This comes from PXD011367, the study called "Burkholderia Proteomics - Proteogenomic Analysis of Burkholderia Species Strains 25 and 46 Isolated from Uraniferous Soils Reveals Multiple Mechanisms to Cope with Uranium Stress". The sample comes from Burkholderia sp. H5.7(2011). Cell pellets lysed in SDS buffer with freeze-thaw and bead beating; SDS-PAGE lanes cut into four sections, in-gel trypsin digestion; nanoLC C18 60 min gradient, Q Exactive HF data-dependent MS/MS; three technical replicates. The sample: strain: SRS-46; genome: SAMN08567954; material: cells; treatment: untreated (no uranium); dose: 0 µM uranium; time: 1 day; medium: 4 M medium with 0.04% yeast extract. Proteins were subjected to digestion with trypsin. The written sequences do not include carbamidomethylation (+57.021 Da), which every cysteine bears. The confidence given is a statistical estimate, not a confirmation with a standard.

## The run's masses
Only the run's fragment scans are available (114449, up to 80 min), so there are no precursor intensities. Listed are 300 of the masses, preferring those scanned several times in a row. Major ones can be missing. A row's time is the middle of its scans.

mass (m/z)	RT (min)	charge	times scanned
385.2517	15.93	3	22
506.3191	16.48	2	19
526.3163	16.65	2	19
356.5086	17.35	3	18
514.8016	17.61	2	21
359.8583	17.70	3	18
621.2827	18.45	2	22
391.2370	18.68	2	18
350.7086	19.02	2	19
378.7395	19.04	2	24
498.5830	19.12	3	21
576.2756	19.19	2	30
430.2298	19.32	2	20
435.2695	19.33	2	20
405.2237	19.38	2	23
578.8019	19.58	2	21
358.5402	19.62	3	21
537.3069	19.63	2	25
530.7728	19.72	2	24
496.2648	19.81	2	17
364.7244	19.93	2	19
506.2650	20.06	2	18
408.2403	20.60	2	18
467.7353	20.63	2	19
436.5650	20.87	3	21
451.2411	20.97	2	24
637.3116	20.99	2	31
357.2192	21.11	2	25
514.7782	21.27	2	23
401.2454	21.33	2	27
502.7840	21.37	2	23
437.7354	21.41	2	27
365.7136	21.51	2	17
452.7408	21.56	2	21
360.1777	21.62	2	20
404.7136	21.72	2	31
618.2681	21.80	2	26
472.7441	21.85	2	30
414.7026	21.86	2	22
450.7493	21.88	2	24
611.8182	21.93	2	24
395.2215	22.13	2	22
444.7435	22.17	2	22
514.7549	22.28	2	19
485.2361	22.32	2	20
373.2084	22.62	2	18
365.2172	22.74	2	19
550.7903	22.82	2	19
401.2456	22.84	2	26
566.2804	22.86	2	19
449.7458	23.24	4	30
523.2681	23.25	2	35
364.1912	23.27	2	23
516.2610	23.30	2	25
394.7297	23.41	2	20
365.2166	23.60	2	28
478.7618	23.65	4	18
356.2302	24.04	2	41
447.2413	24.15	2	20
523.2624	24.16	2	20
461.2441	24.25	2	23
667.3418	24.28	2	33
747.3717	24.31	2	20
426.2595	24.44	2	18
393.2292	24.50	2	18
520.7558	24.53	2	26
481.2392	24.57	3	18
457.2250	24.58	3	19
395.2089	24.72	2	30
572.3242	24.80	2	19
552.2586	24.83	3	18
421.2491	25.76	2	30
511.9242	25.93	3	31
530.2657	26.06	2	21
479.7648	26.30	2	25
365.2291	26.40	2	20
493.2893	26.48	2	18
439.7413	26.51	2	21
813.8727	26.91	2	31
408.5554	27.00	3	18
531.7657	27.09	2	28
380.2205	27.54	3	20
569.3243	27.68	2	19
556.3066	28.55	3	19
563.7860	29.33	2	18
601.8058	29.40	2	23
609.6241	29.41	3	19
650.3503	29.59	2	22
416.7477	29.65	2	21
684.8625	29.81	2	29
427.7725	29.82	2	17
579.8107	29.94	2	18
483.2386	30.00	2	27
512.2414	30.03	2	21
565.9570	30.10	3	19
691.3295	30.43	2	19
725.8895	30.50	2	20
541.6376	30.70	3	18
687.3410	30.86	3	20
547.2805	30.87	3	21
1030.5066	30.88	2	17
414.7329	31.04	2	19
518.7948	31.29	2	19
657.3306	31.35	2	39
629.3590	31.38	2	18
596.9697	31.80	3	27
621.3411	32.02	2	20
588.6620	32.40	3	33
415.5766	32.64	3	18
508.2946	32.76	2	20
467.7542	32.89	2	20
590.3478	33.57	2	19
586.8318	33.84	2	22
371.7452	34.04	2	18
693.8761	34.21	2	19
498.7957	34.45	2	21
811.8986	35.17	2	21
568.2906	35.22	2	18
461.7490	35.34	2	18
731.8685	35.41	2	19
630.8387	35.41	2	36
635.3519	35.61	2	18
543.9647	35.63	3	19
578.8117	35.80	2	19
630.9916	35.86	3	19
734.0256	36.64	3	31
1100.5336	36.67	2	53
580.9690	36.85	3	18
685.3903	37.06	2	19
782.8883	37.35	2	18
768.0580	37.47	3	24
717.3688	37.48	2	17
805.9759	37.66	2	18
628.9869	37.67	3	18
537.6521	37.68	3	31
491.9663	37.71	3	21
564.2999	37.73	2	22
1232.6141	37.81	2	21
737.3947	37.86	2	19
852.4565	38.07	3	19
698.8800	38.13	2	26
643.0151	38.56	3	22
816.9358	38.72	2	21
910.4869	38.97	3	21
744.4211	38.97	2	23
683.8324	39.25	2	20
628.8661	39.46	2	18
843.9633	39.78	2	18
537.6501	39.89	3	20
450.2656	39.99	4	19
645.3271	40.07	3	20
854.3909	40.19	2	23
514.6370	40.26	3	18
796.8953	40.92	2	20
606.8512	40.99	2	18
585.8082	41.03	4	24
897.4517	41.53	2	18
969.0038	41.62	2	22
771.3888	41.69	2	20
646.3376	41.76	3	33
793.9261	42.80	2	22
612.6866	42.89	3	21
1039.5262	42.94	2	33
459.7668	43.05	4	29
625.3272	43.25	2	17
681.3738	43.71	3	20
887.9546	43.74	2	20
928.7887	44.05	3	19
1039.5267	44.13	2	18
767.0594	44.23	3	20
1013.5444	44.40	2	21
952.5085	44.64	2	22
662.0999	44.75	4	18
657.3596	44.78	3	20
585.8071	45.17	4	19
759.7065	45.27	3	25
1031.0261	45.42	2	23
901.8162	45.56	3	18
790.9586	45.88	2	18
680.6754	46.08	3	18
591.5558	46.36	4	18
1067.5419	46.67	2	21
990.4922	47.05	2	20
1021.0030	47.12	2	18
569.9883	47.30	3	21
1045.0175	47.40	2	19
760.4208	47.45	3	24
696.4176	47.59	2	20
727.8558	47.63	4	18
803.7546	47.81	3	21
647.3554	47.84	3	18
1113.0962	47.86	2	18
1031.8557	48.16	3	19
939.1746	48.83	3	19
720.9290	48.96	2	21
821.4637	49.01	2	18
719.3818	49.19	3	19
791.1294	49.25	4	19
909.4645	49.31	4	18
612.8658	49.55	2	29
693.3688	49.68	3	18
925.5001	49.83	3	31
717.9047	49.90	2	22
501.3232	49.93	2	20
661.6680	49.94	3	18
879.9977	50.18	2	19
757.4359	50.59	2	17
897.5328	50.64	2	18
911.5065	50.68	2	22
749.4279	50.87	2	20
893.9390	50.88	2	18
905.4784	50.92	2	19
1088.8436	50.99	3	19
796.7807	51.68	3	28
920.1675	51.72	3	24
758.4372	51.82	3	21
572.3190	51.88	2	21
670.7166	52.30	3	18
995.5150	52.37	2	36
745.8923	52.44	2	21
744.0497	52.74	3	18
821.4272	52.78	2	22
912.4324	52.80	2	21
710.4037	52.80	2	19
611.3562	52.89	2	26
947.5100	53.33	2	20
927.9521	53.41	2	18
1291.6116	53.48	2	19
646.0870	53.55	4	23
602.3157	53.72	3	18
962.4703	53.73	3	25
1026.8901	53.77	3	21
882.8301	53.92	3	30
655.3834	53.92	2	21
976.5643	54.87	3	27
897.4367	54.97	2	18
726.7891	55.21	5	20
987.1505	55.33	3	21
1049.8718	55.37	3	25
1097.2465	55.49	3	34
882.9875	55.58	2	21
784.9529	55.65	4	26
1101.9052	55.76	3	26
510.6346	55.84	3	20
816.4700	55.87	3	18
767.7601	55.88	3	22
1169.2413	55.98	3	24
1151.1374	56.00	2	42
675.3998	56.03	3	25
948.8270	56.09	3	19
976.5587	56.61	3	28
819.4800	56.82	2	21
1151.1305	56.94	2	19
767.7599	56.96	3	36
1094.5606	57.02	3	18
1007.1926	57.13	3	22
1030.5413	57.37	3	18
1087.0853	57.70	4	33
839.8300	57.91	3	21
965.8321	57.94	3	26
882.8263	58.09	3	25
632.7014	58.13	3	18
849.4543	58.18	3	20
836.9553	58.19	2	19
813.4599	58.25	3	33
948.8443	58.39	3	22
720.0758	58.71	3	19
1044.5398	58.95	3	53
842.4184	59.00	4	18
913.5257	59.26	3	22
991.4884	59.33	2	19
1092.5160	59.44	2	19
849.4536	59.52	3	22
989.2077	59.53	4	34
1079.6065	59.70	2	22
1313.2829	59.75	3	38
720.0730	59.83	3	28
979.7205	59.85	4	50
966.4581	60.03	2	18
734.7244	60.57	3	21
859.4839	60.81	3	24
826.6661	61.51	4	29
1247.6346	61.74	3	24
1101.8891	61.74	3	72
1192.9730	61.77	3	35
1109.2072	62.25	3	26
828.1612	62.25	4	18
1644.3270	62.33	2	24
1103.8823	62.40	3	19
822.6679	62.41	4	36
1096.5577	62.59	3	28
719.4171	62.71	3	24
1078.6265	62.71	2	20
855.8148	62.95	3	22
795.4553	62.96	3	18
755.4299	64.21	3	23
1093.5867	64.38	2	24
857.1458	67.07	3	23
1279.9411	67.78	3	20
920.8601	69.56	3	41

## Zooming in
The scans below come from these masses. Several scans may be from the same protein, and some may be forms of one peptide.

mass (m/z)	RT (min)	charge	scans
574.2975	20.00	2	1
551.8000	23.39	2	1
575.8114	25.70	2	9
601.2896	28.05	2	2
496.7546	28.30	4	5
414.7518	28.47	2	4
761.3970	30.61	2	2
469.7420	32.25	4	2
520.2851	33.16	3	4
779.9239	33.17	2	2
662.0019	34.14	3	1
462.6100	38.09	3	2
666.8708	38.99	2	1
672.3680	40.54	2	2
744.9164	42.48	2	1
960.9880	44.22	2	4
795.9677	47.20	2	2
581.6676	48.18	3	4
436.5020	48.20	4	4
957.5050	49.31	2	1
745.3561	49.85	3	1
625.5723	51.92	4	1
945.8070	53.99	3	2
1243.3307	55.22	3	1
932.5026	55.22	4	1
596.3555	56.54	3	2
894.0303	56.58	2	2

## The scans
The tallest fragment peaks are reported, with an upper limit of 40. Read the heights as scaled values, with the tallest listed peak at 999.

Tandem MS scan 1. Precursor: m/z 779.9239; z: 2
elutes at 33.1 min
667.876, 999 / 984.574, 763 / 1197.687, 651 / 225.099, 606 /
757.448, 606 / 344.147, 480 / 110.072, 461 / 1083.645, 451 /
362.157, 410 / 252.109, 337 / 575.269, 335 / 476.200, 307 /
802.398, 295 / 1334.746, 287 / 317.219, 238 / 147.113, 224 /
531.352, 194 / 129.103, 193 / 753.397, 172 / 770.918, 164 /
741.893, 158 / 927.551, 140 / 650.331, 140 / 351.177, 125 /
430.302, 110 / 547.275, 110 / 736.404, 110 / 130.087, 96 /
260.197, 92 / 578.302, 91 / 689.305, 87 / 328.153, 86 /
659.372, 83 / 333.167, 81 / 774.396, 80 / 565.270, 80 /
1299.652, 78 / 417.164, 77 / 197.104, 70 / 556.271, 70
Ion assignments:
m/z 147.113: y1 +K
m/z 260.197: y2 +L
m/z 317.219: y3 +G
m/z 430.302: y4 +L
m/z 531.352: y5 +T
m/z 757.448: y7 +PE
m/z 927.551: y9 +GL
m/z 984.574: y10 +G
m/z 1083.645: y11 +V
m/z 1197.687: y12 +N
m/z 1334.746: y13 +H
m/z 667.876: y13++
m/z 736.404: y14++ +H
m/z 225.099: b2 +SH
m/z 362.157: b3 +H
m/z 476.200: b4 +N
m/z 575.269: b5 +V
m/z 689.305: b7 +GG
m/z 802.398: b8 +L
m/z 565.270: b11++ +PET
m/z 1299.652: b13 +LG
m/z 650.331: b13++
m/z 129.103: y1-H2O
m/z 130.087: y1-NH3
m/z 344.147: b3-H2O
m/z 556.271: b11-H2O++
m/z 197.104: a2
m/z 547.275: a5
m/z 770.918: prec-H2O++
m/z 252.109: int(HN)
m/z 328.153: int(PET)
m/z 351.177: int(HNV)
m/z 110.072: Imm-H
Potential peptides:
  SHHNVGGLPETLGLK, secure

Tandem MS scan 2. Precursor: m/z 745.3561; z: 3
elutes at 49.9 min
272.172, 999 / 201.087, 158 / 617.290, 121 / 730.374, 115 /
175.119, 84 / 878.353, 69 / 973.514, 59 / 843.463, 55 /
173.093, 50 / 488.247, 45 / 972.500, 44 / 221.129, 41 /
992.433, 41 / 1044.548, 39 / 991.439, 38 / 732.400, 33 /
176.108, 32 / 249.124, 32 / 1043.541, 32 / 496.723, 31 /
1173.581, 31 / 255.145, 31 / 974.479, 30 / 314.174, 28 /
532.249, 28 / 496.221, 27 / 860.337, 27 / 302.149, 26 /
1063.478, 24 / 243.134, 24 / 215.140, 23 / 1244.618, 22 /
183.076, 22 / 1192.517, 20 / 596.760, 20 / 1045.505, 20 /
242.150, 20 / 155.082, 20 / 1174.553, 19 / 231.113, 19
Ion assignments: -
Potential peptides: unidentified

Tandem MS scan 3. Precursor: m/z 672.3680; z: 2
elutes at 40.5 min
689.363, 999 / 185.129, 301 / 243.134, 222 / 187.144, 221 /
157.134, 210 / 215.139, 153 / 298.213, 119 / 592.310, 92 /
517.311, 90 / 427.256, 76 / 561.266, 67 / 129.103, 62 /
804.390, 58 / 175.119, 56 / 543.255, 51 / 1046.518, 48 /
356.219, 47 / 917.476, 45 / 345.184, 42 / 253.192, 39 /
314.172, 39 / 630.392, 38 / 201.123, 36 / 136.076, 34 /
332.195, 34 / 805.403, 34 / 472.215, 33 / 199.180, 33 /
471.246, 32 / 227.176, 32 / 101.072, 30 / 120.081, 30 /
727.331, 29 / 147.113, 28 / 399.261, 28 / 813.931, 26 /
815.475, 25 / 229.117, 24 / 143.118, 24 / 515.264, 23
Ion assignments:
m/z 147.113: y1 +K
m/z 332.195: y3 +NA
m/z 592.310: y5 +PY
m/z 689.363: y6 +P
m/z 345.184: y6++
m/z 804.390: y7 +D
m/z 917.476: y8 +L
m/z 1046.518: y9 +E
m/z 185.129: b2 +AL
m/z 298.213: b3 +L
m/z 427.256: b4 +E
m/z 129.103: y1-H2O
m/z 201.123: y2-NH3
m/z 157.134: a2
m/z 399.261: a4
m/z 199.180: int(LL-CO)
m/z 215.139: int(LE-CO)
m/z 227.176: int(LL)
m/z 229.117: int(LD)
m/z 243.134: int(LE)
m/z 356.219: int(LLE)
m/z 471.246: int(LELD)
m/z 543.255: int(PPYNA)
m/z 136.076: Imm-Y
Potential peptides:
  ALLELDPPYNAK, secure

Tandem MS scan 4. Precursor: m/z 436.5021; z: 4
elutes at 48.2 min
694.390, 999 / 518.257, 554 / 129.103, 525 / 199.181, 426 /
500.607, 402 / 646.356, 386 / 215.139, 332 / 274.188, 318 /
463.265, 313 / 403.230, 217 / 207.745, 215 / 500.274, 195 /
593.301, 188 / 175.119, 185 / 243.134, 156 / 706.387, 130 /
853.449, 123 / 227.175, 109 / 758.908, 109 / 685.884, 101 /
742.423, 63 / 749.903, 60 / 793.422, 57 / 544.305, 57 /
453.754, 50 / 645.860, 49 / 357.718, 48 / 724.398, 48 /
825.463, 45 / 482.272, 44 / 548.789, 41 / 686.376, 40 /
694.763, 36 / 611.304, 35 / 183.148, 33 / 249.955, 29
Ion assignments:
m/z 175.119: y1 +R
m/z 274.188: y2 +V
m/z 403.230: y3 +E
m/z 518.257: y4 +D
m/z 646.356: y5 +K
m/z 793.422: y6 +F
m/z 453.754: y7++ +L
m/z 645.860: y10++ +LRD
m/z 694.390: y11++ +P
m/z 463.265: y11+++
m/z 758.908: y12++ +E
m/z 227.175: b2 +LL
m/z 685.884: y11-NH3++
m/z 749.903: y12-H2O++
m/z 199.181: a2
m/z 215.139: int(LE-CO)
m/z 243.134: int(LE)
m/z 482.272: int(PLRD)
m/z 742.423: int(PLRDLF)
Potential peptides:
  LLEPLRDLFKDEVR, secure

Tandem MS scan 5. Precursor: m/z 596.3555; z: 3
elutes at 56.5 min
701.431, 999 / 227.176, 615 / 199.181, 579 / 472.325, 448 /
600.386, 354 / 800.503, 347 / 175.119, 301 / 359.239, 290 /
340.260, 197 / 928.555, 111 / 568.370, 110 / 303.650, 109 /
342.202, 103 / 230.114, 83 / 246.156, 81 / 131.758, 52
Ion assignments:
m/z 175.119: y1 +R
m/z 246.156: y2 +A
m/z 359.239: y3 +I
m/z 472.325: y4 +L
m/z 600.386: y5 +Q
m/z 701.431: y6 +T
m/z 800.503: y7 +V
m/z 928.555: y8 +Q
m/z 227.176: b2 +IL
m/z 340.260: b3 +I
m/z 568.370: b5 +LD
m/z 199.181: a2
m/z 230.114: int(TQ)
m/z 342.202: int(ILD)
Potential peptides:
  ILILDFGSQVTQLIAR, secure

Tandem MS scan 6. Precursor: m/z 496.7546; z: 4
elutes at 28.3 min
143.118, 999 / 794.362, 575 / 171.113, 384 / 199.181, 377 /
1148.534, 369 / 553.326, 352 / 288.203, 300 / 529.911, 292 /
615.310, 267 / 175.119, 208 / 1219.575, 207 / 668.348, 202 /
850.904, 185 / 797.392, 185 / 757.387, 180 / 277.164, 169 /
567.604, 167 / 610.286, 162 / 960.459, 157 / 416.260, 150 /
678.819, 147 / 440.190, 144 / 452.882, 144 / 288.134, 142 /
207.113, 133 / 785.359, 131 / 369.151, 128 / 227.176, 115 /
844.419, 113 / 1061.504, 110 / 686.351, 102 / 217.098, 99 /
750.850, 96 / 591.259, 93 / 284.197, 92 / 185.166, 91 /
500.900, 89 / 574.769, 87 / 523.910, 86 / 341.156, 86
Ion assignments:
m/z 175.119: y1 +R
m/z 288.203: y2 +L
m/z 416.260: y3 +Q
m/z 553.326: y4 +H
m/z 277.164: y4++
m/z 668.348: y5 +D
m/z 797.392: y6 +E
m/z 960.459: y7 +Y
m/z 1061.504: y8 +T
m/z 1148.534: y9 +S
m/z 574.769: y9++
m/z 1219.575: y10 +A
m/z 610.286: y10++
m/z 678.819: y11++ +H
m/z 452.882: y11+++
m/z 750.850: y13++ +GS
m/z 500.900: y13+++
m/z 794.362: y14++ +S
m/z 529.911: y14+++
m/z 850.904: y15++ +L
m/z 567.604: y15+++
m/z 171.113: b2 +AV
m/z 284.197: b3 +I
m/z 785.359: y14-H2O++
m/z 143.118: a2
m/z 199.181: int(IL-CO)
m/z 227.176: int(IL)
m/z 369.151: int(SGSH)
Potential peptides:
  AVILSGSHASTYEDHQLR, secure

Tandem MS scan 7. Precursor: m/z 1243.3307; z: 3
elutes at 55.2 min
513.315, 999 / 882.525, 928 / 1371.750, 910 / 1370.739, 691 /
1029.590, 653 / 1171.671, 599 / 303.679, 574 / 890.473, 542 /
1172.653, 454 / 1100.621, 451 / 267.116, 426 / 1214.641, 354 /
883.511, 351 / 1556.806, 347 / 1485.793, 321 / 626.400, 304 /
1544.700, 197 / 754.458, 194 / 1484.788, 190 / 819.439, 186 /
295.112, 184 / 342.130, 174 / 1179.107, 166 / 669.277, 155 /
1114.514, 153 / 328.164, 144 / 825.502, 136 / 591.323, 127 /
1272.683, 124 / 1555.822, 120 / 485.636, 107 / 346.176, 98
Ion assignments:
m/z 513.315: y5
m/z 626.400: y6 +L
m/z 754.458: y7 +Q
m/z 825.502: y8 +A
m/z 882.525: y9 +G
m/z 1029.590: y10 +F
m/z 1100.621: y11 +A
m/z 1171.671: y12 +A
m/z 1484.788: y16
m/z 1555.822: y17 +A
m/z 591.323: b6
m/z 819.439: b8 +LD
m/z 328.164: int(NAAA)
m/z 346.176: int(PFT)
m/z 1485.793: y16 M+1
Potential peptides:
  TLHPAALDTPGAVSVPDAPFTLAGNAAAAFGAQLPAVAR at M+1, favoured
  TLHPAALDTPGAVSVPDAPFTLAGN[Deamidated]AAAAFGAQLPAVAR, outside chance
The extra dalton could be deamidation or an isotope peak.

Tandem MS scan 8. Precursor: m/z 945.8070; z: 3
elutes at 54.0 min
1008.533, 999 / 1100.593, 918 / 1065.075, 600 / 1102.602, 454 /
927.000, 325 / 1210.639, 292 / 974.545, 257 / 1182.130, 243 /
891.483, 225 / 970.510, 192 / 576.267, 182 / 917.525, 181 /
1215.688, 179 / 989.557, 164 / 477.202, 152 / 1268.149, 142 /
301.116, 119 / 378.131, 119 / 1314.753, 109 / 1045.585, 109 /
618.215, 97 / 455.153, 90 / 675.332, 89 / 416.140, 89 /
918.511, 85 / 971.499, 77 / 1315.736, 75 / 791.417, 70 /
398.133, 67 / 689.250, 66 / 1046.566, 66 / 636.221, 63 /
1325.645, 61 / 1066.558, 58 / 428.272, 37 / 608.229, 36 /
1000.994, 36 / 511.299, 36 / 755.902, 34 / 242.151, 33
Ion assignments:
m/z 428.272: y3 +RPR
m/z 970.510: y8
m/z 755.902: y14++
m/z 791.417: y15++ +A
m/z 891.483: y17++ +SL
m/z 927.000: y18++ +A
m/z 1008.533: y19++ +Y
m/z 1065.075: y20++ +I
m/z 1100.593: y21++ +A
m/z 1182.130: y22++ +Y
m/z 1210.639: y23++ +G
m/z 1268.149: y24++ +D
m/z 1325.645: y25++ +D
m/z 301.116: b4
m/z 416.140: b5 +D
m/z 636.221: b7 +GY
m/z 398.133: b5-H2O
m/z 455.153: b6-H2O
m/z 618.215: b7-H2O
m/z 689.250: b8-H2O
m/z 608.229: a7
m/z 242.151: int(ALG)
Potential peptides:
  GGADDGYAIYASLAALGALDEQGVERPR, probable

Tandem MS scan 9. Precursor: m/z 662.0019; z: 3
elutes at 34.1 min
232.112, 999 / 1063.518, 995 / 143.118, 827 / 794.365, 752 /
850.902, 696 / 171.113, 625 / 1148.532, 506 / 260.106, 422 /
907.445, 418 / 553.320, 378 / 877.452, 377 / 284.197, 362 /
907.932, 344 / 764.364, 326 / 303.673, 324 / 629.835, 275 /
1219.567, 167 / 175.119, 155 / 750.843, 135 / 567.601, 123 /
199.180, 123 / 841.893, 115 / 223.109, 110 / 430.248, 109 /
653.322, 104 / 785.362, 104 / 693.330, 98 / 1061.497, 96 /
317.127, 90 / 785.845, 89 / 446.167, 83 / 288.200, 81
The same neutral mass as scan 6, at another charge, but 6 min later. Shared peaks include scan 6's y4, y8, y9, y10, y13++, y14++, y15++ and y15+++.
Ion assignments:
m/z 175.119: y1 +R
m/z 288.200: y2 +L
m/z 553.320: y4 +HQ
m/z 1061.497: y8
m/z 1148.532: y9 +S
m/z 1219.567: y10 +A
m/z 750.843: y13++ +GSH
m/z 794.365: y14++ +S
m/z 850.902: y15++ +L
m/z 567.601: y15+++
m/z 907.445: y16++ +I
m/z 171.113: b2 +AV
m/z 284.197: b3 +I
m/z 785.362: y14-H2O++
m/z 785.845: y14-NH3++
m/z 841.893: y15-H2O++
m/z 143.118: a2
Potential peptides:
  AVILSGSHASTYEDHQLR, secure
Further peaks fit a co-eluting peptide: CVGELAENQFR (2+, m/z 661.81): b2 260.106, b3 317.127, b4 446.167, y5 693.330, y6 764.364, y7 877.452, y9 1063.518

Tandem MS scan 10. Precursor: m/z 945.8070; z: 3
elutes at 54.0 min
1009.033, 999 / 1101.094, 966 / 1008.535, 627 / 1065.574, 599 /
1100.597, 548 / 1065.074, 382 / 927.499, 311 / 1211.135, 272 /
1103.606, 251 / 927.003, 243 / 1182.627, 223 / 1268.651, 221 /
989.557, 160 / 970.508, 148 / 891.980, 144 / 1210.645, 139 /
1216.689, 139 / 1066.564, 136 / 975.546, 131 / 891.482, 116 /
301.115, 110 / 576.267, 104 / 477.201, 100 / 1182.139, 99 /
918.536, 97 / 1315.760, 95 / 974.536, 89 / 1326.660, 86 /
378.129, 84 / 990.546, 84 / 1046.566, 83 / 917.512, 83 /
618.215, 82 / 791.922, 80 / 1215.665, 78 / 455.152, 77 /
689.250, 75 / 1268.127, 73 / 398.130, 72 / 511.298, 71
Same precursor as scan 8 and at about the same time. Recurring here: that scan's y17++, y18++, y19++, y20++, y21++, y22++, y23++ and y24++.
Ion assignments:
m/z 970.508: y8
m/z 1326.660: y12
m/z 891.482: y17++
m/z 927.003: y18++ +A
m/z 1008.535: y19++ +Y
m/z 1065.074: y20++ +I
m/z 1100.597: y21++ +A
m/z 1182.139: y22++ +Y
m/z 1210.645: y23++ +G
m/z 1268.127: y24++ +D
m/z 301.115: b4
m/z 398.130: b5-H2O
m/z 455.152: b6-H2O
m/z 618.215: b7-H2O
m/z 689.250: b8-H2O
m/z 891.980: y17++ M+1
m/z 927.499: y18++ M+1
m/z 1009.033: y19++ M+1
m/z 1065.574: y20++ M+1
m/z 1101.094: y21++ M+1
Potential peptides:
  GGADDGYAIYASLAALGALDEQGVERPR, probable

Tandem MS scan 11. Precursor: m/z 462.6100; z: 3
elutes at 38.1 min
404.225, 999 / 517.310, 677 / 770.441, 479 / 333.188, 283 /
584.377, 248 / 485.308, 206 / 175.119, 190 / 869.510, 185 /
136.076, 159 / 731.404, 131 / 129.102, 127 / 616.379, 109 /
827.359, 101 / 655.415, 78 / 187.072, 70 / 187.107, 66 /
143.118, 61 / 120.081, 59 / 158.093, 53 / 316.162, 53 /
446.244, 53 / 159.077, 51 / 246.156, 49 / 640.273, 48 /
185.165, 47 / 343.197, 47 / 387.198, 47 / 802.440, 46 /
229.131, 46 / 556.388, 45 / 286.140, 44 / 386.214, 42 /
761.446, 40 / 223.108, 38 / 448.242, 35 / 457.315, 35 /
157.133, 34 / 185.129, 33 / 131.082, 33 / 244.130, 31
Ion assignments:
m/z 175.119: y1 +R
m/z 246.156: y2 +A
m/z 333.188: y3 +S
m/z 404.225: y4 +A
m/z 517.310: y5 +I
m/z 616.379: y6 +V
m/z 731.404: y7 +D
m/z 802.440: y8 +A
m/z 485.308: b5
m/z 584.377: b6 +V
m/z 655.415: b7 +A
m/z 770.441: b8 +D
m/z 869.510: b9 +V
m/z 158.093: y1-NH3
m/z 229.131: y2-NH3
m/z 316.162: y3-NH3
m/z 386.214: y4-H2O
m/z 387.198: y4-NH3
m/z 457.315: a5
m/z 131.082: int(AS-CO)
m/z 157.133: int(IA-CO)
m/z 159.077: int(AS)
m/z 185.129: int(IA)
m/z 187.072: int(AD)
m/z 244.130: int(TAA)
m/z 286.140: int(VAD)
m/z 343.197: int(TAAV)
Potential peptides:
  KLTAAVADVIASAR, secure

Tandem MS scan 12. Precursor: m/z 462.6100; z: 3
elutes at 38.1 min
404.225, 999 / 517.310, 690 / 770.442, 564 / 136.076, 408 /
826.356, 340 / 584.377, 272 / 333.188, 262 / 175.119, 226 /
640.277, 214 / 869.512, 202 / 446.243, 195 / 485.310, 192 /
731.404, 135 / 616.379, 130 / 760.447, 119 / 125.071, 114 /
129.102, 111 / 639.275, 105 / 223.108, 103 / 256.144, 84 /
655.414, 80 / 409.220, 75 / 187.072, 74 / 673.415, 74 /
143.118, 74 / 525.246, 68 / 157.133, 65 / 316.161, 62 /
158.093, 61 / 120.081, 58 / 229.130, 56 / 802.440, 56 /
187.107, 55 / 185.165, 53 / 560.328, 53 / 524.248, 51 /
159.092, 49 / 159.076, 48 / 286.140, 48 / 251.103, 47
The same precursor as scan 11 and at about the same time. Recurring here: that scan's b9, y1, y3, y4, y5, y6, y7 and y8.
Ion assignments:
m/z 175.119: y1 +R
m/z 333.188: y3 +SA
m/z 404.225: y4 +A
m/z 517.310: y5 +I
m/z 616.379: y6 +V
m/z 731.404: y7 +D
m/z 802.440: y8 +A
m/z 485.310: b5
m/z 584.377: b6 +V
m/z 655.414: b7 +A
m/z 770.442: b8 +D
m/z 869.512: b9 +V
m/z 158.093: y1-NH3
m/z 229.130: y2-NH3
m/z 316.161: y3-NH3
m/z 159.076: int(AS)
m/z 187.072: int(AD)
m/z 286.140: int(VAD)
Potential peptides:
  KLTAAVADVIASAR, secure

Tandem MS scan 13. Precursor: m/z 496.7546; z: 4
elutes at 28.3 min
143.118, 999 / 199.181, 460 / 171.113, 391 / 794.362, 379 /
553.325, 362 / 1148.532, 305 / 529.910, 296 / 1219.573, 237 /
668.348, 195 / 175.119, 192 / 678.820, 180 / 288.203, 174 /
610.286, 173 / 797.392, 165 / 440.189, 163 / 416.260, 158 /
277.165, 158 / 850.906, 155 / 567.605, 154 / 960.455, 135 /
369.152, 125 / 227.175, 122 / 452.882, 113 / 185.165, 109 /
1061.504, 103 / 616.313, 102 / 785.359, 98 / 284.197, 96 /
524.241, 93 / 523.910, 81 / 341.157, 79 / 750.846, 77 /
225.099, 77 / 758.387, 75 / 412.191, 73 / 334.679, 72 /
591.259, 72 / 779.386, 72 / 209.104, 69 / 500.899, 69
Same precursor as scan 6 and at about the same time. Shared peaks include scan 6's y11++, y11+++, y13++, y13+++, y14++, y14+++, y15++ and y15+++.
Ion assignments:
m/z 175.119: y1 +R
m/z 288.203: y2 +L
m/z 416.260: y3 +Q
m/z 553.325: y4 +H
m/z 277.165: y4++
m/z 668.348: y5 +D
m/z 334.679: y5++
m/z 797.392: y6 +E
m/z 960.455: y7 +Y
m/z 1061.504: y8 +T
m/z 1148.532: y9 +S
m/z 1219.573: y10 +A
m/z 610.286: y10++
m/z 678.820: y11++ +H
m/z 452.882: y11+++
m/z 750.846: y13++ +GS
m/z 500.899: y13+++
m/z 794.362: y14++ +S
m/z 529.910: y14+++
m/z 850.906: y15++ +L
m/z 567.605: y15+++
m/z 171.113: b2 +AV
m/z 284.197: b3 +I
m/z 779.386: y6-H2O
m/z 785.359: y14-H2O++
m/z 143.118: a2
m/z 199.181: int(IL-CO)
m/z 209.104: int(HA)
m/z 225.099: int(SH)
m/z 227.175: int(IL)
m/z 369.152: int(SGSH)
Potential peptides:
  AVILSGSHASTYEDHQLR, secure

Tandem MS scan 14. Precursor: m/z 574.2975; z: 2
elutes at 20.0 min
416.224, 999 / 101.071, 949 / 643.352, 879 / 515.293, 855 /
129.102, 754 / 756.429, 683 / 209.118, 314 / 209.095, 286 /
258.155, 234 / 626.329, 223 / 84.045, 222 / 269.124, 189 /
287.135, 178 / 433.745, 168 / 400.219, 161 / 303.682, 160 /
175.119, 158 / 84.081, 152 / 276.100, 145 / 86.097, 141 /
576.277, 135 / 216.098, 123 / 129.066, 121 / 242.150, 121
Ion assignments: -
Potential peptides: no confident match

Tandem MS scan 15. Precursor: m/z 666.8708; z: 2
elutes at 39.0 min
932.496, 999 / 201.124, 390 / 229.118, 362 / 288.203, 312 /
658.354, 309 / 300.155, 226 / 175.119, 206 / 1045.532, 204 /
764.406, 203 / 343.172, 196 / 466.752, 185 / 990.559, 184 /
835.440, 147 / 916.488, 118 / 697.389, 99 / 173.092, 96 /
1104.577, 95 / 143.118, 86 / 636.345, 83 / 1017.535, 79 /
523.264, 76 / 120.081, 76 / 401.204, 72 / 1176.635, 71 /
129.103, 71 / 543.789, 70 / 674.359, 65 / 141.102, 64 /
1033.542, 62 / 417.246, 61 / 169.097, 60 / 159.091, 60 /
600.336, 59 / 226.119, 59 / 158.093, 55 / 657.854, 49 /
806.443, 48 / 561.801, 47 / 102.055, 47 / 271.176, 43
Ion assignments:
m/z 175.119: y1 +R
m/z 288.203: y2 +L
m/z 417.246: y3 +E
m/z 806.443: y6 +FIE
m/z 990.559: y8 +AI
m/z 1176.635: y10 +AD
m/z 343.172: b3 +RAD
m/z 674.359: b6 +AIF
m/z 916.488: b8 +IE
m/z 1045.532: b9 +E
m/z 523.264: b9++
m/z 158.093: y1-NH3
m/z 271.176: y2-NH3
m/z 1017.535: a9
m/z 657.854: prec-H2O++
m/z 658.354: prec-NH3++
m/z 102.055: Imm-E
m/z 120.081: Imm-F
Potential peptides:
  RADAIFIEELR, secure
Further peaks fit a co-eluting peptide: DLATPAGALANYR (2+, m/z 666.85): b2 229.118, b3 300.155, b4 401.204, y5 636.345, y7 764.406, y8 835.440, y9 932.496, y10 1033.542, y11 1104.577

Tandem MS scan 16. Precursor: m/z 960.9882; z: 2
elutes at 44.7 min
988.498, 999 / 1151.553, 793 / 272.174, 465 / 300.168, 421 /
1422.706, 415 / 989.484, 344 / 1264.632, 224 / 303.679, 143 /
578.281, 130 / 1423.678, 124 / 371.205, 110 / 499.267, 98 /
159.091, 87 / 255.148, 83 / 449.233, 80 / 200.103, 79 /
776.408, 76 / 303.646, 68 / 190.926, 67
Ion assignments:
m/z 449.233: y5
m/z 578.281: y6 +E
m/z 776.408: y8 +VV
m/z 988.498: y10 +PD
m/z 1151.553: y11 +Y
m/z 1264.632: y12 +I
m/z 1422.706: y14 +GT
m/z 300.168: b2 +WL
m/z 371.205: b3 +A
m/z 499.267: b4 +Q
m/z 272.174: a2
m/z 200.103: int(AQ)
m/z 159.091: Imm-W
Potential peptides:
  WLAQGTIYPDVVESGGTK, secure

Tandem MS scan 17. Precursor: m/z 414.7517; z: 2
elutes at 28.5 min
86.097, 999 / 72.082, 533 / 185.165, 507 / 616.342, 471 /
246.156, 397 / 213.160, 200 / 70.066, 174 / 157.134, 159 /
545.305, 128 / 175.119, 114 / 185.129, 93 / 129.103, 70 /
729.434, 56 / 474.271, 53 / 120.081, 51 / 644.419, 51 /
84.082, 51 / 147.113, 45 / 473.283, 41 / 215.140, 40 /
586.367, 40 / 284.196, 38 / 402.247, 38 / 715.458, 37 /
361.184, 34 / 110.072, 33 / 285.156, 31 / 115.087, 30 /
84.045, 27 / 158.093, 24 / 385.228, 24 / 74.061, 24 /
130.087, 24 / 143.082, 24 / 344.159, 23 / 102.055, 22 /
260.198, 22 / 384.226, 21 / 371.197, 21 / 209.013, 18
Ion assignments:
m/z 175.119: y1 +R
m/z 246.156: y2 +A
m/z 361.184: y3 +D
m/z 474.271: y4 +L
m/z 545.305: y5 +A
m/z 616.342: y6 +A
m/z 213.160: b2 +VL
m/z 284.196: b3 +A
m/z 158.093: y1-NH3
m/z 344.159: y3-NH3
m/z 185.165: a2
m/z 115.087: int(AA-CO)
m/z 143.082: int(AA)
m/z 157.134: int(LA-CO)
m/z 185.129: int(LA)
m/z 72.082: Imm-V
m/z 86.097: Imm-L/I
Potential peptides:
  VLAALDAR, secure

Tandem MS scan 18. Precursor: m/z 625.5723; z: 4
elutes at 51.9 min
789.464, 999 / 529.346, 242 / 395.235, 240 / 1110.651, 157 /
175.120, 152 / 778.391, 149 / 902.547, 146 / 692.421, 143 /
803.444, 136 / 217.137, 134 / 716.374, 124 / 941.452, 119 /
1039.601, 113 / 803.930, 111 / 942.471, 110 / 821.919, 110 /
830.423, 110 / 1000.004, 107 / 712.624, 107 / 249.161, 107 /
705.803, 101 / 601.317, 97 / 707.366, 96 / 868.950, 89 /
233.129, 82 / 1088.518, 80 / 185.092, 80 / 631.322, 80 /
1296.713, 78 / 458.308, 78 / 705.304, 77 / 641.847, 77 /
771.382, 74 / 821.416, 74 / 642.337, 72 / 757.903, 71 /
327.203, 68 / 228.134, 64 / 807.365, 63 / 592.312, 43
Ion assignments:
m/z 175.120: y1 +R
m/z 458.308: y4 +LLG
m/z 529.346: y5 +A
m/z 692.421: y6 +Y
m/z 789.464: y7 +P
m/z 395.235: y7++
m/z 902.547: y8 +L
m/z 1039.601: y9 +H
m/z 1110.651: y10 +A
m/z 1296.713: y11 +W
m/z 803.444: y14++ +TAH
m/z 868.950: y15++ +M
m/z 1000.004: y17++ +DF
m/z 228.134: int(VQ)
Potential peptides:
  AVQTTDFMTAHWAHLPYALLGR, secure

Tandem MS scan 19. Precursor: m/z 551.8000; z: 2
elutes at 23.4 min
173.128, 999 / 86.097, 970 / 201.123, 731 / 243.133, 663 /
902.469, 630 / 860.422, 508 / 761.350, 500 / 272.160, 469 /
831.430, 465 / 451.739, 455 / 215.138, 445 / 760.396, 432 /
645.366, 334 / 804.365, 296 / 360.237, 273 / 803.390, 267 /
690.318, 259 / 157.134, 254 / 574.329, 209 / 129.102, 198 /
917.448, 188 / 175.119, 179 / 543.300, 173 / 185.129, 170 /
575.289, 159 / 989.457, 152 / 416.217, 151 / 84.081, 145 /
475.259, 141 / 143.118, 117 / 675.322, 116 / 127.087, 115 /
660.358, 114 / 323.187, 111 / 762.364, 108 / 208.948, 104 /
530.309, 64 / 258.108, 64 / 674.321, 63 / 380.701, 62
Ion assignments:
m/z 175.119: y1 +R
m/z 360.237: y3 +KG
m/z 475.259: y4 +D
m/z 574.329: y5 +V
m/z 645.366: y6 +A
m/z 323.187: y6++
m/z 760.396: y7 +D
m/z 380.701: y7++
m/z 831.430: y8 +A
m/z 416.217: y8++
m/z 902.469: y9 +A
m/z 451.739: y9++
m/z 201.123: b2 +SL
m/z 272.160: b3 +A
m/z 173.128: a2
m/z 157.134: int(LA-CO)
m/z 185.129: int(LA)
m/z 258.108: int(AAD)
m/z 84.081: Imm-K-NH3
m/z 86.097: Imm-L/I
Potential peptides:
  SLAADAVDKGR, secure

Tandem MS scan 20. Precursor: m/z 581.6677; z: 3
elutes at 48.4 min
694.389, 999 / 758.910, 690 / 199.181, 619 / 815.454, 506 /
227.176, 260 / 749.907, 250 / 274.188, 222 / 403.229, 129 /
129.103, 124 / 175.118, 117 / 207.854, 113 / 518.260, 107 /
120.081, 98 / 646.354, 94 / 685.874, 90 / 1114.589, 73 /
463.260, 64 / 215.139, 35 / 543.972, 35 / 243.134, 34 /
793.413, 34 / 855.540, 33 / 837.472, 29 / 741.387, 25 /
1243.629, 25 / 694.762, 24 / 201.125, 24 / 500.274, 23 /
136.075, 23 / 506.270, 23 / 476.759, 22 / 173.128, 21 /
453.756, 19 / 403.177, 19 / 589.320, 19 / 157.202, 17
The same neutral mass as scan 4, at another charge and at about the same time. The peaks in common include that scan's y3, y4, y5, y6, y7++, y11++, y11+++ and y12++.
Ion assignments:
m/z 175.118: y1 +R
m/z 274.188: y2 +V
m/z 403.229: y3 +E
m/z 518.260: y4 +D
m/z 646.354: y5 +K
m/z 793.413: y6 +F
m/z 453.756: y7++ +L
m/z 589.320: y9++ +RD
m/z 694.389: y11++ +PL
m/z 463.260: y11+++
m/z 758.910: y12++ +E
m/z 815.454: y13++ +L
m/z 543.972: y13+++
m/z 227.176: b2 +LL
m/z 685.874: y11-NH3++
m/z 749.907: y12-H2O++
m/z 199.181: a2
m/z 215.139: int(LE-CO)
m/z 243.134: int(LE)
m/z 120.081: Imm-F
Potential peptides:
  LLEPLRDLFKDEVR, secure

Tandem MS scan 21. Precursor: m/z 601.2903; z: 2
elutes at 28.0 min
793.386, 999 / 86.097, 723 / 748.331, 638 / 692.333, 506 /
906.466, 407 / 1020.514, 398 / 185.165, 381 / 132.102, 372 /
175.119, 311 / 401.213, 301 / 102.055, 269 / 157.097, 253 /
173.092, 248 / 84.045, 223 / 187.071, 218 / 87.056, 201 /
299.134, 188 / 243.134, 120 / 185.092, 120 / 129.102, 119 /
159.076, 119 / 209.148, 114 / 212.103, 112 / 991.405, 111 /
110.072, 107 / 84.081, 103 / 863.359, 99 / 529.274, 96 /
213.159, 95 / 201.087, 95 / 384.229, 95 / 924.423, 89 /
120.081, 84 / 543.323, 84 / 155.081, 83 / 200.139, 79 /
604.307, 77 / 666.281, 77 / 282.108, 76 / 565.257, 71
Ion assignments: -
Potential peptides: unknown

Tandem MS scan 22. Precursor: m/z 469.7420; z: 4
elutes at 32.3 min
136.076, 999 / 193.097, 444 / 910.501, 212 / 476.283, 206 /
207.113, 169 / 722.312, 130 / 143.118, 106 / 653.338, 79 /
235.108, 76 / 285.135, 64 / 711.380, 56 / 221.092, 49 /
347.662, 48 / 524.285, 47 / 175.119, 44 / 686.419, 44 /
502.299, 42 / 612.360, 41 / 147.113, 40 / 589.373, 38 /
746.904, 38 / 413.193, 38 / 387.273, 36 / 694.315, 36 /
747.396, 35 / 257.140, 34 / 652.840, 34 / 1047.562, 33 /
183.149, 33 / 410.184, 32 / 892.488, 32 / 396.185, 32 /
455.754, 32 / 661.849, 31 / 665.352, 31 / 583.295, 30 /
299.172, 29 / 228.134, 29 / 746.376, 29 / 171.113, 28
Ion assignments:
m/z 147.113: y1 +K
m/z 910.501: y8
m/z 455.754: y8++
m/z 1047.562: y9 +H
m/z 524.285: y9++
m/z 661.849: y11++ +QF
m/z 711.380: y12++ +V
m/z 746.904: y13++ +A
m/z 221.092: b2 +GY
m/z 892.488: y8-H2O
m/z 652.840: y11-H2O++
m/z 653.338: y11-NH3++
m/z 193.097: a2
m/z 143.118: int(AV-CO)
m/z 171.113: int(AV)
m/z 207.113: int(YA-CO)
m/z 228.134: int(VQ)
m/z 235.108: int(YA)
m/z 257.140: int(FH-CO)
m/z 285.135: int(FH)
m/z 299.172: int(AVQ)
m/z 413.193: int(QFH)
m/z 136.076: Imm-Y
Potential peptides:
  GYYAVQFHPEVTHTVK, probable

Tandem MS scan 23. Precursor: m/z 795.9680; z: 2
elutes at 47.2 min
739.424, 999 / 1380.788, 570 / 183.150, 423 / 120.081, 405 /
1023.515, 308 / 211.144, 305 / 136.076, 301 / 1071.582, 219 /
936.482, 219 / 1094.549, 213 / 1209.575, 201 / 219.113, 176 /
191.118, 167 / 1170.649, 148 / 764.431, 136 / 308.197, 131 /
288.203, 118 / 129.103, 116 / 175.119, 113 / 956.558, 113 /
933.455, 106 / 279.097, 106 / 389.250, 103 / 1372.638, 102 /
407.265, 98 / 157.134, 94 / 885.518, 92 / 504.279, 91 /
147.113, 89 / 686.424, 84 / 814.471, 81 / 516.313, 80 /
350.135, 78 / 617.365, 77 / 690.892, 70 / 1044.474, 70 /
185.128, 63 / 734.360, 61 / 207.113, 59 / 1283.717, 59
Ion assignments:
m/z 147.113: y1 +K
m/z 516.313: y4 +QQL
m/z 686.424: y6 +AV
m/z 814.471: y7 +Q
m/z 885.518: y8 +A
m/z 956.558: y9 +A
m/z 1071.582: y10 +D
m/z 1170.649: y11 +V
m/z 1380.788: y13 +PL
m/z 690.892: y13++
m/z 739.424: y14++ +P
m/z 211.144: b2 +LP
m/z 308.197: b3 +P
m/z 129.103: y1-H2O
m/z 617.365: b6-H2O
m/z 183.150: a2
m/z 407.265: int(PPLV)
Potential peptides:
  LPPLVDAAQAVQQLK, secure

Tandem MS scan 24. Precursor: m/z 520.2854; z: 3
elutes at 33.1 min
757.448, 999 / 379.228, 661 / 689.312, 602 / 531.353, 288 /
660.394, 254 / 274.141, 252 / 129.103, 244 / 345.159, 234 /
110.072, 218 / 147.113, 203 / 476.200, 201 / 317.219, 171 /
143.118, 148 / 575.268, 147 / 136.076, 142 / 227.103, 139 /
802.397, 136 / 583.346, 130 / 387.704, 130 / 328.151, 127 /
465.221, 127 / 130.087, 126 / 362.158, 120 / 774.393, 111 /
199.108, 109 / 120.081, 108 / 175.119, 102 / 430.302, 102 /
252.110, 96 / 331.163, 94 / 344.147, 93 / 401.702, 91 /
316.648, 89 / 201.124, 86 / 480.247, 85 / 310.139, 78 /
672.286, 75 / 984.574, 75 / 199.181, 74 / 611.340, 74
The same neutral mass as scan 1, at another charge and at about the same time. Shared peaks include that scan's b7, b8, y1, y3, y4, y5, y7 and y10.
Ion assignments:
m/z 147.113: y1 +K
m/z 317.219: y3 +GL
m/z 430.302: y4 +L
m/z 531.353: y5 +T
m/z 660.394: y6 +E
m/z 757.448: y7 +P
m/z 379.228: y7++
m/z 984.574: y10 +GGL
m/z 362.158: b3 +SHH
m/z 476.200: b4 +N
m/z 575.268: b5 +V
m/z 316.648: b6++ +G
m/z 689.312: b7 +G
m/z 345.159: b7++
m/z 802.397: b8 +L
m/z 401.702: b8++
m/z 129.103: y1-H2O
m/z 130.087: y1-NH3
m/z 344.147: b3-H2O
m/z 672.286: b7-NH3
m/z 199.108: int(PE-CO)
m/z 227.103: int(PE)
m/z 252.110: int(HN)
m/z 310.139: int(PET-H2O)
m/z 328.151: int(PET)
m/z 611.340: int(PETLGL)
m/z 110.072: Imm-H
Potential peptides:
  SHHNVGGLPETLGLK, secure

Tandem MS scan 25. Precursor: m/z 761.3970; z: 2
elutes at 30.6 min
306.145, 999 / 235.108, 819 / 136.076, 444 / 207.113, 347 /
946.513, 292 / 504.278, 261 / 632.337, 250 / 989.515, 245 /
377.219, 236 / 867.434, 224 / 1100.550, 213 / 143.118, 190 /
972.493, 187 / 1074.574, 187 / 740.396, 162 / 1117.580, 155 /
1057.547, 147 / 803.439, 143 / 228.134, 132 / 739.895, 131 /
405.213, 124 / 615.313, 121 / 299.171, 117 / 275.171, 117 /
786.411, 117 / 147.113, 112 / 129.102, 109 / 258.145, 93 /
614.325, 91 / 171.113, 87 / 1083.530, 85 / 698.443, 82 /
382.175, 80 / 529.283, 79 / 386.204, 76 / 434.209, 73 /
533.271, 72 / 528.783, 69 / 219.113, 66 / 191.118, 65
Ion assignments: -
Potential peptides: not identified

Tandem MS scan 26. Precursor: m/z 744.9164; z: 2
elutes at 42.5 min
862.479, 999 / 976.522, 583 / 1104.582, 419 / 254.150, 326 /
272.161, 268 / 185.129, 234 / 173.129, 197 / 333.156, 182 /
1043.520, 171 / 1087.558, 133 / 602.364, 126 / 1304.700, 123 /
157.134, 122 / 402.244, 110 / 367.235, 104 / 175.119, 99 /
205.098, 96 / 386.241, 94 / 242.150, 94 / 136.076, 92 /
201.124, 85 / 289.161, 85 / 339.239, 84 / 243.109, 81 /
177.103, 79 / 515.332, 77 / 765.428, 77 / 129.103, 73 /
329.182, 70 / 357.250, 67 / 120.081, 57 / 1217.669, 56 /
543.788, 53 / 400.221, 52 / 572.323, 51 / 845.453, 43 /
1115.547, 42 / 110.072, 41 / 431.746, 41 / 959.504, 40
Ion assignments:
m/z 175.119: y1 +R
m/z 289.161: y2 +N
m/z 402.244: y3 +L
m/z 515.332: y4 +L
m/z 602.364: y5 +S
m/z 765.428: y6 +Y
m/z 862.479: y7 +P
m/z 431.746: y7++
m/z 976.522: y8 +N
m/z 1104.582: y9 +Q
m/z 1217.669: y10 +I
m/z 1304.700: y11 +S
m/z 185.129: b2 +IA
m/z 272.161: b3 +S
m/z 845.453: y7-NH3
m/z 959.504: y8-NH3
m/z 543.788: y9-H2O++
m/z 254.150: b3-H2O
m/z 367.235: b4-H2O
m/z 157.134: a2
m/z 173.129: int(SI-CO)
m/z 201.124: int(SI)
m/z 242.150: int(IQ)
m/z 243.109: int(QN)
m/z 329.182: int(SIQ)
m/z 400.221: int(ASIQ)
m/z 136.076: Imm-Y
Potential peptides:
  IASIQNPYSLLNR, secure

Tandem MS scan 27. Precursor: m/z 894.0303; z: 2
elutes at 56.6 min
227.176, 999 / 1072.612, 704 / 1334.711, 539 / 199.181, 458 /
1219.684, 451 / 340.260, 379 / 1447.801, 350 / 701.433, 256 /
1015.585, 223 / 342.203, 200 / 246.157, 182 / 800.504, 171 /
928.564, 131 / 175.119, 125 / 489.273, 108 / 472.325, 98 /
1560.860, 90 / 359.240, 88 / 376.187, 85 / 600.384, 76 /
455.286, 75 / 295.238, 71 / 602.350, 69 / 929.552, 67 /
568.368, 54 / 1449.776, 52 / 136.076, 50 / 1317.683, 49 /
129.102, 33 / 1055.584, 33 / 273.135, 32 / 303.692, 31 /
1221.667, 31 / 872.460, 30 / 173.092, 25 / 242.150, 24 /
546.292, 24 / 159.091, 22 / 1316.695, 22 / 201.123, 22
The same neutral mass as scan 5, in a different charge state and at about the same time. Shared peaks include that scan's y1, y2, y3, y4, y5, y6, y7 and y8.
Ion assignments:
m/z 175.119: y1 +R
m/z 246.157: y2 +A
m/z 359.240: y3 +I
m/z 472.325: y4 +L
m/z 600.384: y5 +Q
m/z 701.433: y6 +T
m/z 800.504: y7 +V
m/z 928.564: y8 +Q
m/z 1015.585: y9 +S
m/z 1072.612: y10 +G
m/z 1219.684: y11 +F
m/z 1334.711: y12 +D
m/z 1447.801: y13 +L
m/z 227.176: b2 +IL
m/z 340.260: b3 +I
m/z 568.368: b5 +LD
m/z 1055.584: y10-NH3
m/z 1316.695: y12-H2O
m/z 1317.683: y12-NH3
m/z 199.181: a2
m/z 201.123: int(VT)
m/z 242.150: int(QL)
m/z 342.203: int(ILD)
m/z 376.187: int(LDF)
m/z 455.286: int(LILD)
m/z 489.273: int(ILDF)
Potential peptides:
  ILILDFGSQVTQLIAR, secure

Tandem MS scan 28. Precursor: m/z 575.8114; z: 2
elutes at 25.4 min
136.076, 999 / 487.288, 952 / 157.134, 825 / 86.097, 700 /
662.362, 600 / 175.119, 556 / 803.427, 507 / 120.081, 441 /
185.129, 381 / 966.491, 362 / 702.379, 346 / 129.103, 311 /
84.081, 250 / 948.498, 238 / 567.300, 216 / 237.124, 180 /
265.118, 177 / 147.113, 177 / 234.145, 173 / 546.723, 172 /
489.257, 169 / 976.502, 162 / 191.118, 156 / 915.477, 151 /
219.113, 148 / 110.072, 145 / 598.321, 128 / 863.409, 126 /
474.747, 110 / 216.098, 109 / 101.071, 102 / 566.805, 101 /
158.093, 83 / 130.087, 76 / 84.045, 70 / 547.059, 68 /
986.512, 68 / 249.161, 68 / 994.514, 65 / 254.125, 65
Ion assignments:
m/z 147.113: y1 +K
m/z 234.145: y2 +S
m/z 487.288: y5 +PGV
m/z 702.379: y7 +SQ
m/z 803.427: y8 +T
m/z 966.491: y9 +Y
m/z 185.129: b2 +AL
m/z 129.103: y1-H2O
m/z 130.087: y1-NH3
m/z 598.321: y6-NH3
m/z 474.747: y9-H2O++
m/z 157.134: a2
m/z 566.805: prec-H2O++
m/z 567.300: prec-NH3++
m/z 216.098: int(SQ)
m/z 237.124: int(YT-CO)
m/z 265.118: int(YT)
m/z 84.045: Imm-Q-NH3
m/z 84.081: Imm-K-NH3
m/z 86.097: Imm-L/I
m/z 101.071: Imm-Q
m/z 136.076: Imm-Y
Potential peptides:
  ALYTSQPGVSK, secure

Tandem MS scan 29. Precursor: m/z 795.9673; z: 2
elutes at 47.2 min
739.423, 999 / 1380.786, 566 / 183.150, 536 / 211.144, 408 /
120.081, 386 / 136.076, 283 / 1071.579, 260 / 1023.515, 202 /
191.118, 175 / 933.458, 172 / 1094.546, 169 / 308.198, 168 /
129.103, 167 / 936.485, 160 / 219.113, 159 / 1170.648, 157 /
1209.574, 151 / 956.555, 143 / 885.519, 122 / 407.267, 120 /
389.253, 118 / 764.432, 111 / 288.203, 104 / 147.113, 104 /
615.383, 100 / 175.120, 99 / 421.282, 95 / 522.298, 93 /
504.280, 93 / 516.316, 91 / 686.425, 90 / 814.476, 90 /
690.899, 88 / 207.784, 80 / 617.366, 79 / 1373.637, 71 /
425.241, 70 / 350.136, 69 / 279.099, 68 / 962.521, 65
Same precursor as scan 23 and at about the same time. Recurring here: that scan's y7, y8, y9, y10, y11, y13, y13++ and y14++.
Ion assignments:
m/z 147.113: y1 +K
m/z 516.316: y4 +QQL
m/z 615.383: y5 +V
m/z 686.425: y6 +A
m/z 814.476: y7 +Q
m/z 885.519: y8 +A
m/z 956.555: y9 +A
m/z 1071.579: y10 +D
m/z 1170.648: y11 +V
m/z 1380.786: y13 +PL
m/z 690.899: y13++
m/z 739.423: y14++ +P
m/z 211.144: b2 +LP
m/z 308.198: b3 +P
m/z 421.282: b4 +L
m/z 129.103: y1-H2O
m/z 617.366: b6-H2O
m/z 183.150: a2
m/z 407.267: int(PPLV)
m/z 425.241: int(PLVD)
Potential peptides:
  LPPLVDAAQAVQQLK, secure

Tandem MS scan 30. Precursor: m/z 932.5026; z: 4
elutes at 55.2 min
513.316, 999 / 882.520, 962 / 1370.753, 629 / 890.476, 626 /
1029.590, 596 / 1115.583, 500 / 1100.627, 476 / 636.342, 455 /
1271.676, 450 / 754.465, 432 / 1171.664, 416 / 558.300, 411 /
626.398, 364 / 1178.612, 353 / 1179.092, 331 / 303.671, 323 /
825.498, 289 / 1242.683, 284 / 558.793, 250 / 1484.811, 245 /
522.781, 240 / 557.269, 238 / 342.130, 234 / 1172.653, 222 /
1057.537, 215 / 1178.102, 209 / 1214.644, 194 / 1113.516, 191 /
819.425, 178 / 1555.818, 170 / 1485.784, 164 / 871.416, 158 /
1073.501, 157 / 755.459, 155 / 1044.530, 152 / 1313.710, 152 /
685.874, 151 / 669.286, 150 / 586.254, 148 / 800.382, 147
Ion assignments:
m/z 513.316: y5
m/z 626.398: y6 +L
m/z 754.465: y7 +Q
m/z 825.498: y8 +A
m/z 882.520: y9 +G
m/z 1029.590: y10 +F
m/z 1100.627: y11 +A
m/z 1171.664: y12 +A
m/z 1242.683: y13 +A
m/z 1313.710: y14 +A
m/z 1484.811: y16 +GN
m/z 1555.818: y17 +A
m/z 819.425: b8
Potential peptides:
  TLHPAALDTPGAVSVPDAPFTLAGNAAAAFGAQLPAVAR, probable

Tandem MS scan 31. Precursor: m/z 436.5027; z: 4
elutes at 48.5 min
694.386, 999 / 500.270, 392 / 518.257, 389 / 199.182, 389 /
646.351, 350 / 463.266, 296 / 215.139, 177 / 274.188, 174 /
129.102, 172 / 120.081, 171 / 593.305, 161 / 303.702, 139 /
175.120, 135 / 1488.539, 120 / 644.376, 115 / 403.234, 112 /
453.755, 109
The same neutral mass as scan 20, in a different charge state and at about the same time. Recurring here: that scan's y1, y2, y3, y4, y5, y7++, y11++ and y11+++.
Ion assignments:
m/z 175.120: y1 +R
m/z 274.188: y2 +V
m/z 403.234: y3 +E
m/z 518.257: y4 +D
m/z 646.351: y5 +K
m/z 453.755: y7++ +LF
m/z 694.386: y11++
m/z 463.266: y11+++
m/z 199.182: a2
m/z 120.081: Imm-F
Potential peptides:
  LLEPLRDLFKDEVR, secure

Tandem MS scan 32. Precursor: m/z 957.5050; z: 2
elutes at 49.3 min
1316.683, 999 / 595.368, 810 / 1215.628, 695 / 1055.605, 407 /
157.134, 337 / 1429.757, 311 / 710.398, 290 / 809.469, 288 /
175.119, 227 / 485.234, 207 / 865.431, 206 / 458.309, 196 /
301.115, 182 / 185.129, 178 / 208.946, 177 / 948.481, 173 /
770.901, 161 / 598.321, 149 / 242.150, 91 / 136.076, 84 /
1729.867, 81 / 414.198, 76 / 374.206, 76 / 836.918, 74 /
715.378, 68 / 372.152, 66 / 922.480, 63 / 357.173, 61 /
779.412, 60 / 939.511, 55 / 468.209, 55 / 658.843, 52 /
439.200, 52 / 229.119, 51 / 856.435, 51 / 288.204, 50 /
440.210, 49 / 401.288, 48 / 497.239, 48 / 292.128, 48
Ion assignments:
m/z 175.119: y1 +R
m/z 288.204: y2 +L
m/z 401.288: y3 +L
m/z 458.309: y4 +G
m/z 595.368: y5 +H
m/z 710.398: y6 +D
m/z 809.469: y7 +V
m/z 1055.605: y9 +VF
m/z 1215.628: y10 +C
m/z 1316.683: y11 +T
m/z 658.843: y11++
m/z 1429.757: y12 +L
m/z 715.378: y12++
m/z 779.412: y13++ +Q
m/z 836.918: y14++ +D
m/z 1729.867: y15 +G
m/z 865.431: y15++
m/z 185.129: b2 +AI
m/z 242.150: b3 +G
m/z 357.173: b4 +D
m/z 485.234: b5 +Q
m/z 598.321: b6 +L
m/z 939.511: y8-NH3
m/z 770.901: y13-NH3++
m/z 856.435: y15-H2O++
m/z 468.209: b5-NH3
m/z 157.134: a2
m/z 948.481: prec-H2O++
m/z 301.115: int(GDQ)
m/z 414.198: int(IGDQ)
Potential peptides:
  AIGDQLTCVFVDHGLLR, secure

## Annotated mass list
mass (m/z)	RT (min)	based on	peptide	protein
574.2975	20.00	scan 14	unknown	-
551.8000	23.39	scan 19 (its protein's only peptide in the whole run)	SLAADAVDKGR	RNA-binding protein (A0A1R1J3U1) (rests on one peptide)
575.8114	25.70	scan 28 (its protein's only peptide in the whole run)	ALYTSQPGVSK	Bacterial regulatory helix-turn-helix, lysR family protein (A0AA88Z4W4) (rests on one peptide)
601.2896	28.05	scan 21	unknown	-
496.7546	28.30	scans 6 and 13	AVILSGSHASTYEDHQLR	guaA
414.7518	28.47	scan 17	VLAALDAR	tRNA threonylcarbamoyladenosine biosynthesis protein TsaB (A0A103RR99)
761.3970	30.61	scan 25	unknown	-
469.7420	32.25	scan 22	GYYAVQFHPEVTHTVK	guaA
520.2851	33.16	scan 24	SHHNVGGLPETLGLK	guaA
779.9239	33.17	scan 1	SHHNVGGLPETLGLK	guaA
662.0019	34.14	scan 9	AVILSGSHASTYEDHQLR	guaA
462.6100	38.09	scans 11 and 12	KLTAAVADVIASAR	a variant or close relative of Peptidase M20/M25/M40 family protein (A0AA88Z2R3)
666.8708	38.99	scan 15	RADAIFIEELR	guaA
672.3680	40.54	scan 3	ALLELDPPYNAK	Peptidase M20/M25/M40 family protein (A0AA88Z2R3)
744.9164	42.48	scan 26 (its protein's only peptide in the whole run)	IASIQNPYSLLNR	Protein tas (A0AA89CEY0) (rests on one peptide)
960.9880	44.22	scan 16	WLAQGTIYPDVVESGGTK	guaA
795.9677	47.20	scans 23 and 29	LPPLVDAAQAVQQLK	Peptidase M20/M25/M40 family protein (A0AA88Z2R3)
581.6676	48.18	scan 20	LLEPLRDLFKDEVR	guaA
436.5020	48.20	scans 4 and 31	LLEPLRDLFKDEVR	guaA
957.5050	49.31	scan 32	AIGDQLTCVFVDHGLLR	guaA
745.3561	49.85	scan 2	unknown	-
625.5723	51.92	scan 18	AVQTTDFMTAHWAHLPYALLGR	guaA
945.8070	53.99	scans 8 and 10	GGADDGYAIYASLAALGALDEQGVERPR	a variant or close relative of Peptidase M20/M25/M40 family protein (A0AA88Z2R3)
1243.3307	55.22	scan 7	TLHPAALDTPGAVSVPDAPFTLAGNAAAAFGAQLPAVAR at M+1 (uncertain)	tRNA threonylcarbamoyladenosine biosynthesis protein TsaB (A0A103RR99)
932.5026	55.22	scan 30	TLHPAALDTPGAVSVPDAPFTLAGNAAAAFGAQLPAVAR	tRNA threonylcarbamoyladenosine biosynthesis protein TsaB (A0A103RR99)
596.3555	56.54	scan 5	ILILDFGSQVTQLIAR	guaA
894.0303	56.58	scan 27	ILILDFGSQVTQLIAR	guaA

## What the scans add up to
- Scans 1, 4, 5, 6, 9, 13, 15, 16, 18, 20, 22, 24, 27, 31 and 32: 9 peptides of GMP synthase [glutamine-hydrolyzing] (guaA, A0ABD4E8I3, Burkholderia ubonensis). These scans cover residues 5-20, 48-65, 169-184, 245-261, 326-343, 352-380, 421-431 and 488-509 of its 539 residues.
- Scans 3, 8, 10, 11, 12, 23 and 29: 4 peptides of Peptidase M20/M25/M40 family protein (DM43_335, A0AA88Z2R3, Burkholderia cepacia) or of its close relatives.
- Scans 7, 17 and 30: 2 peptides of tRNA threonylcarbamoyladenosine biosynthesis protein TsaB (WJ33_18560, A0A103RR99, Burkholderia ubonensis). These scans cover residues 127-134 and 154-192 of its 255 residues.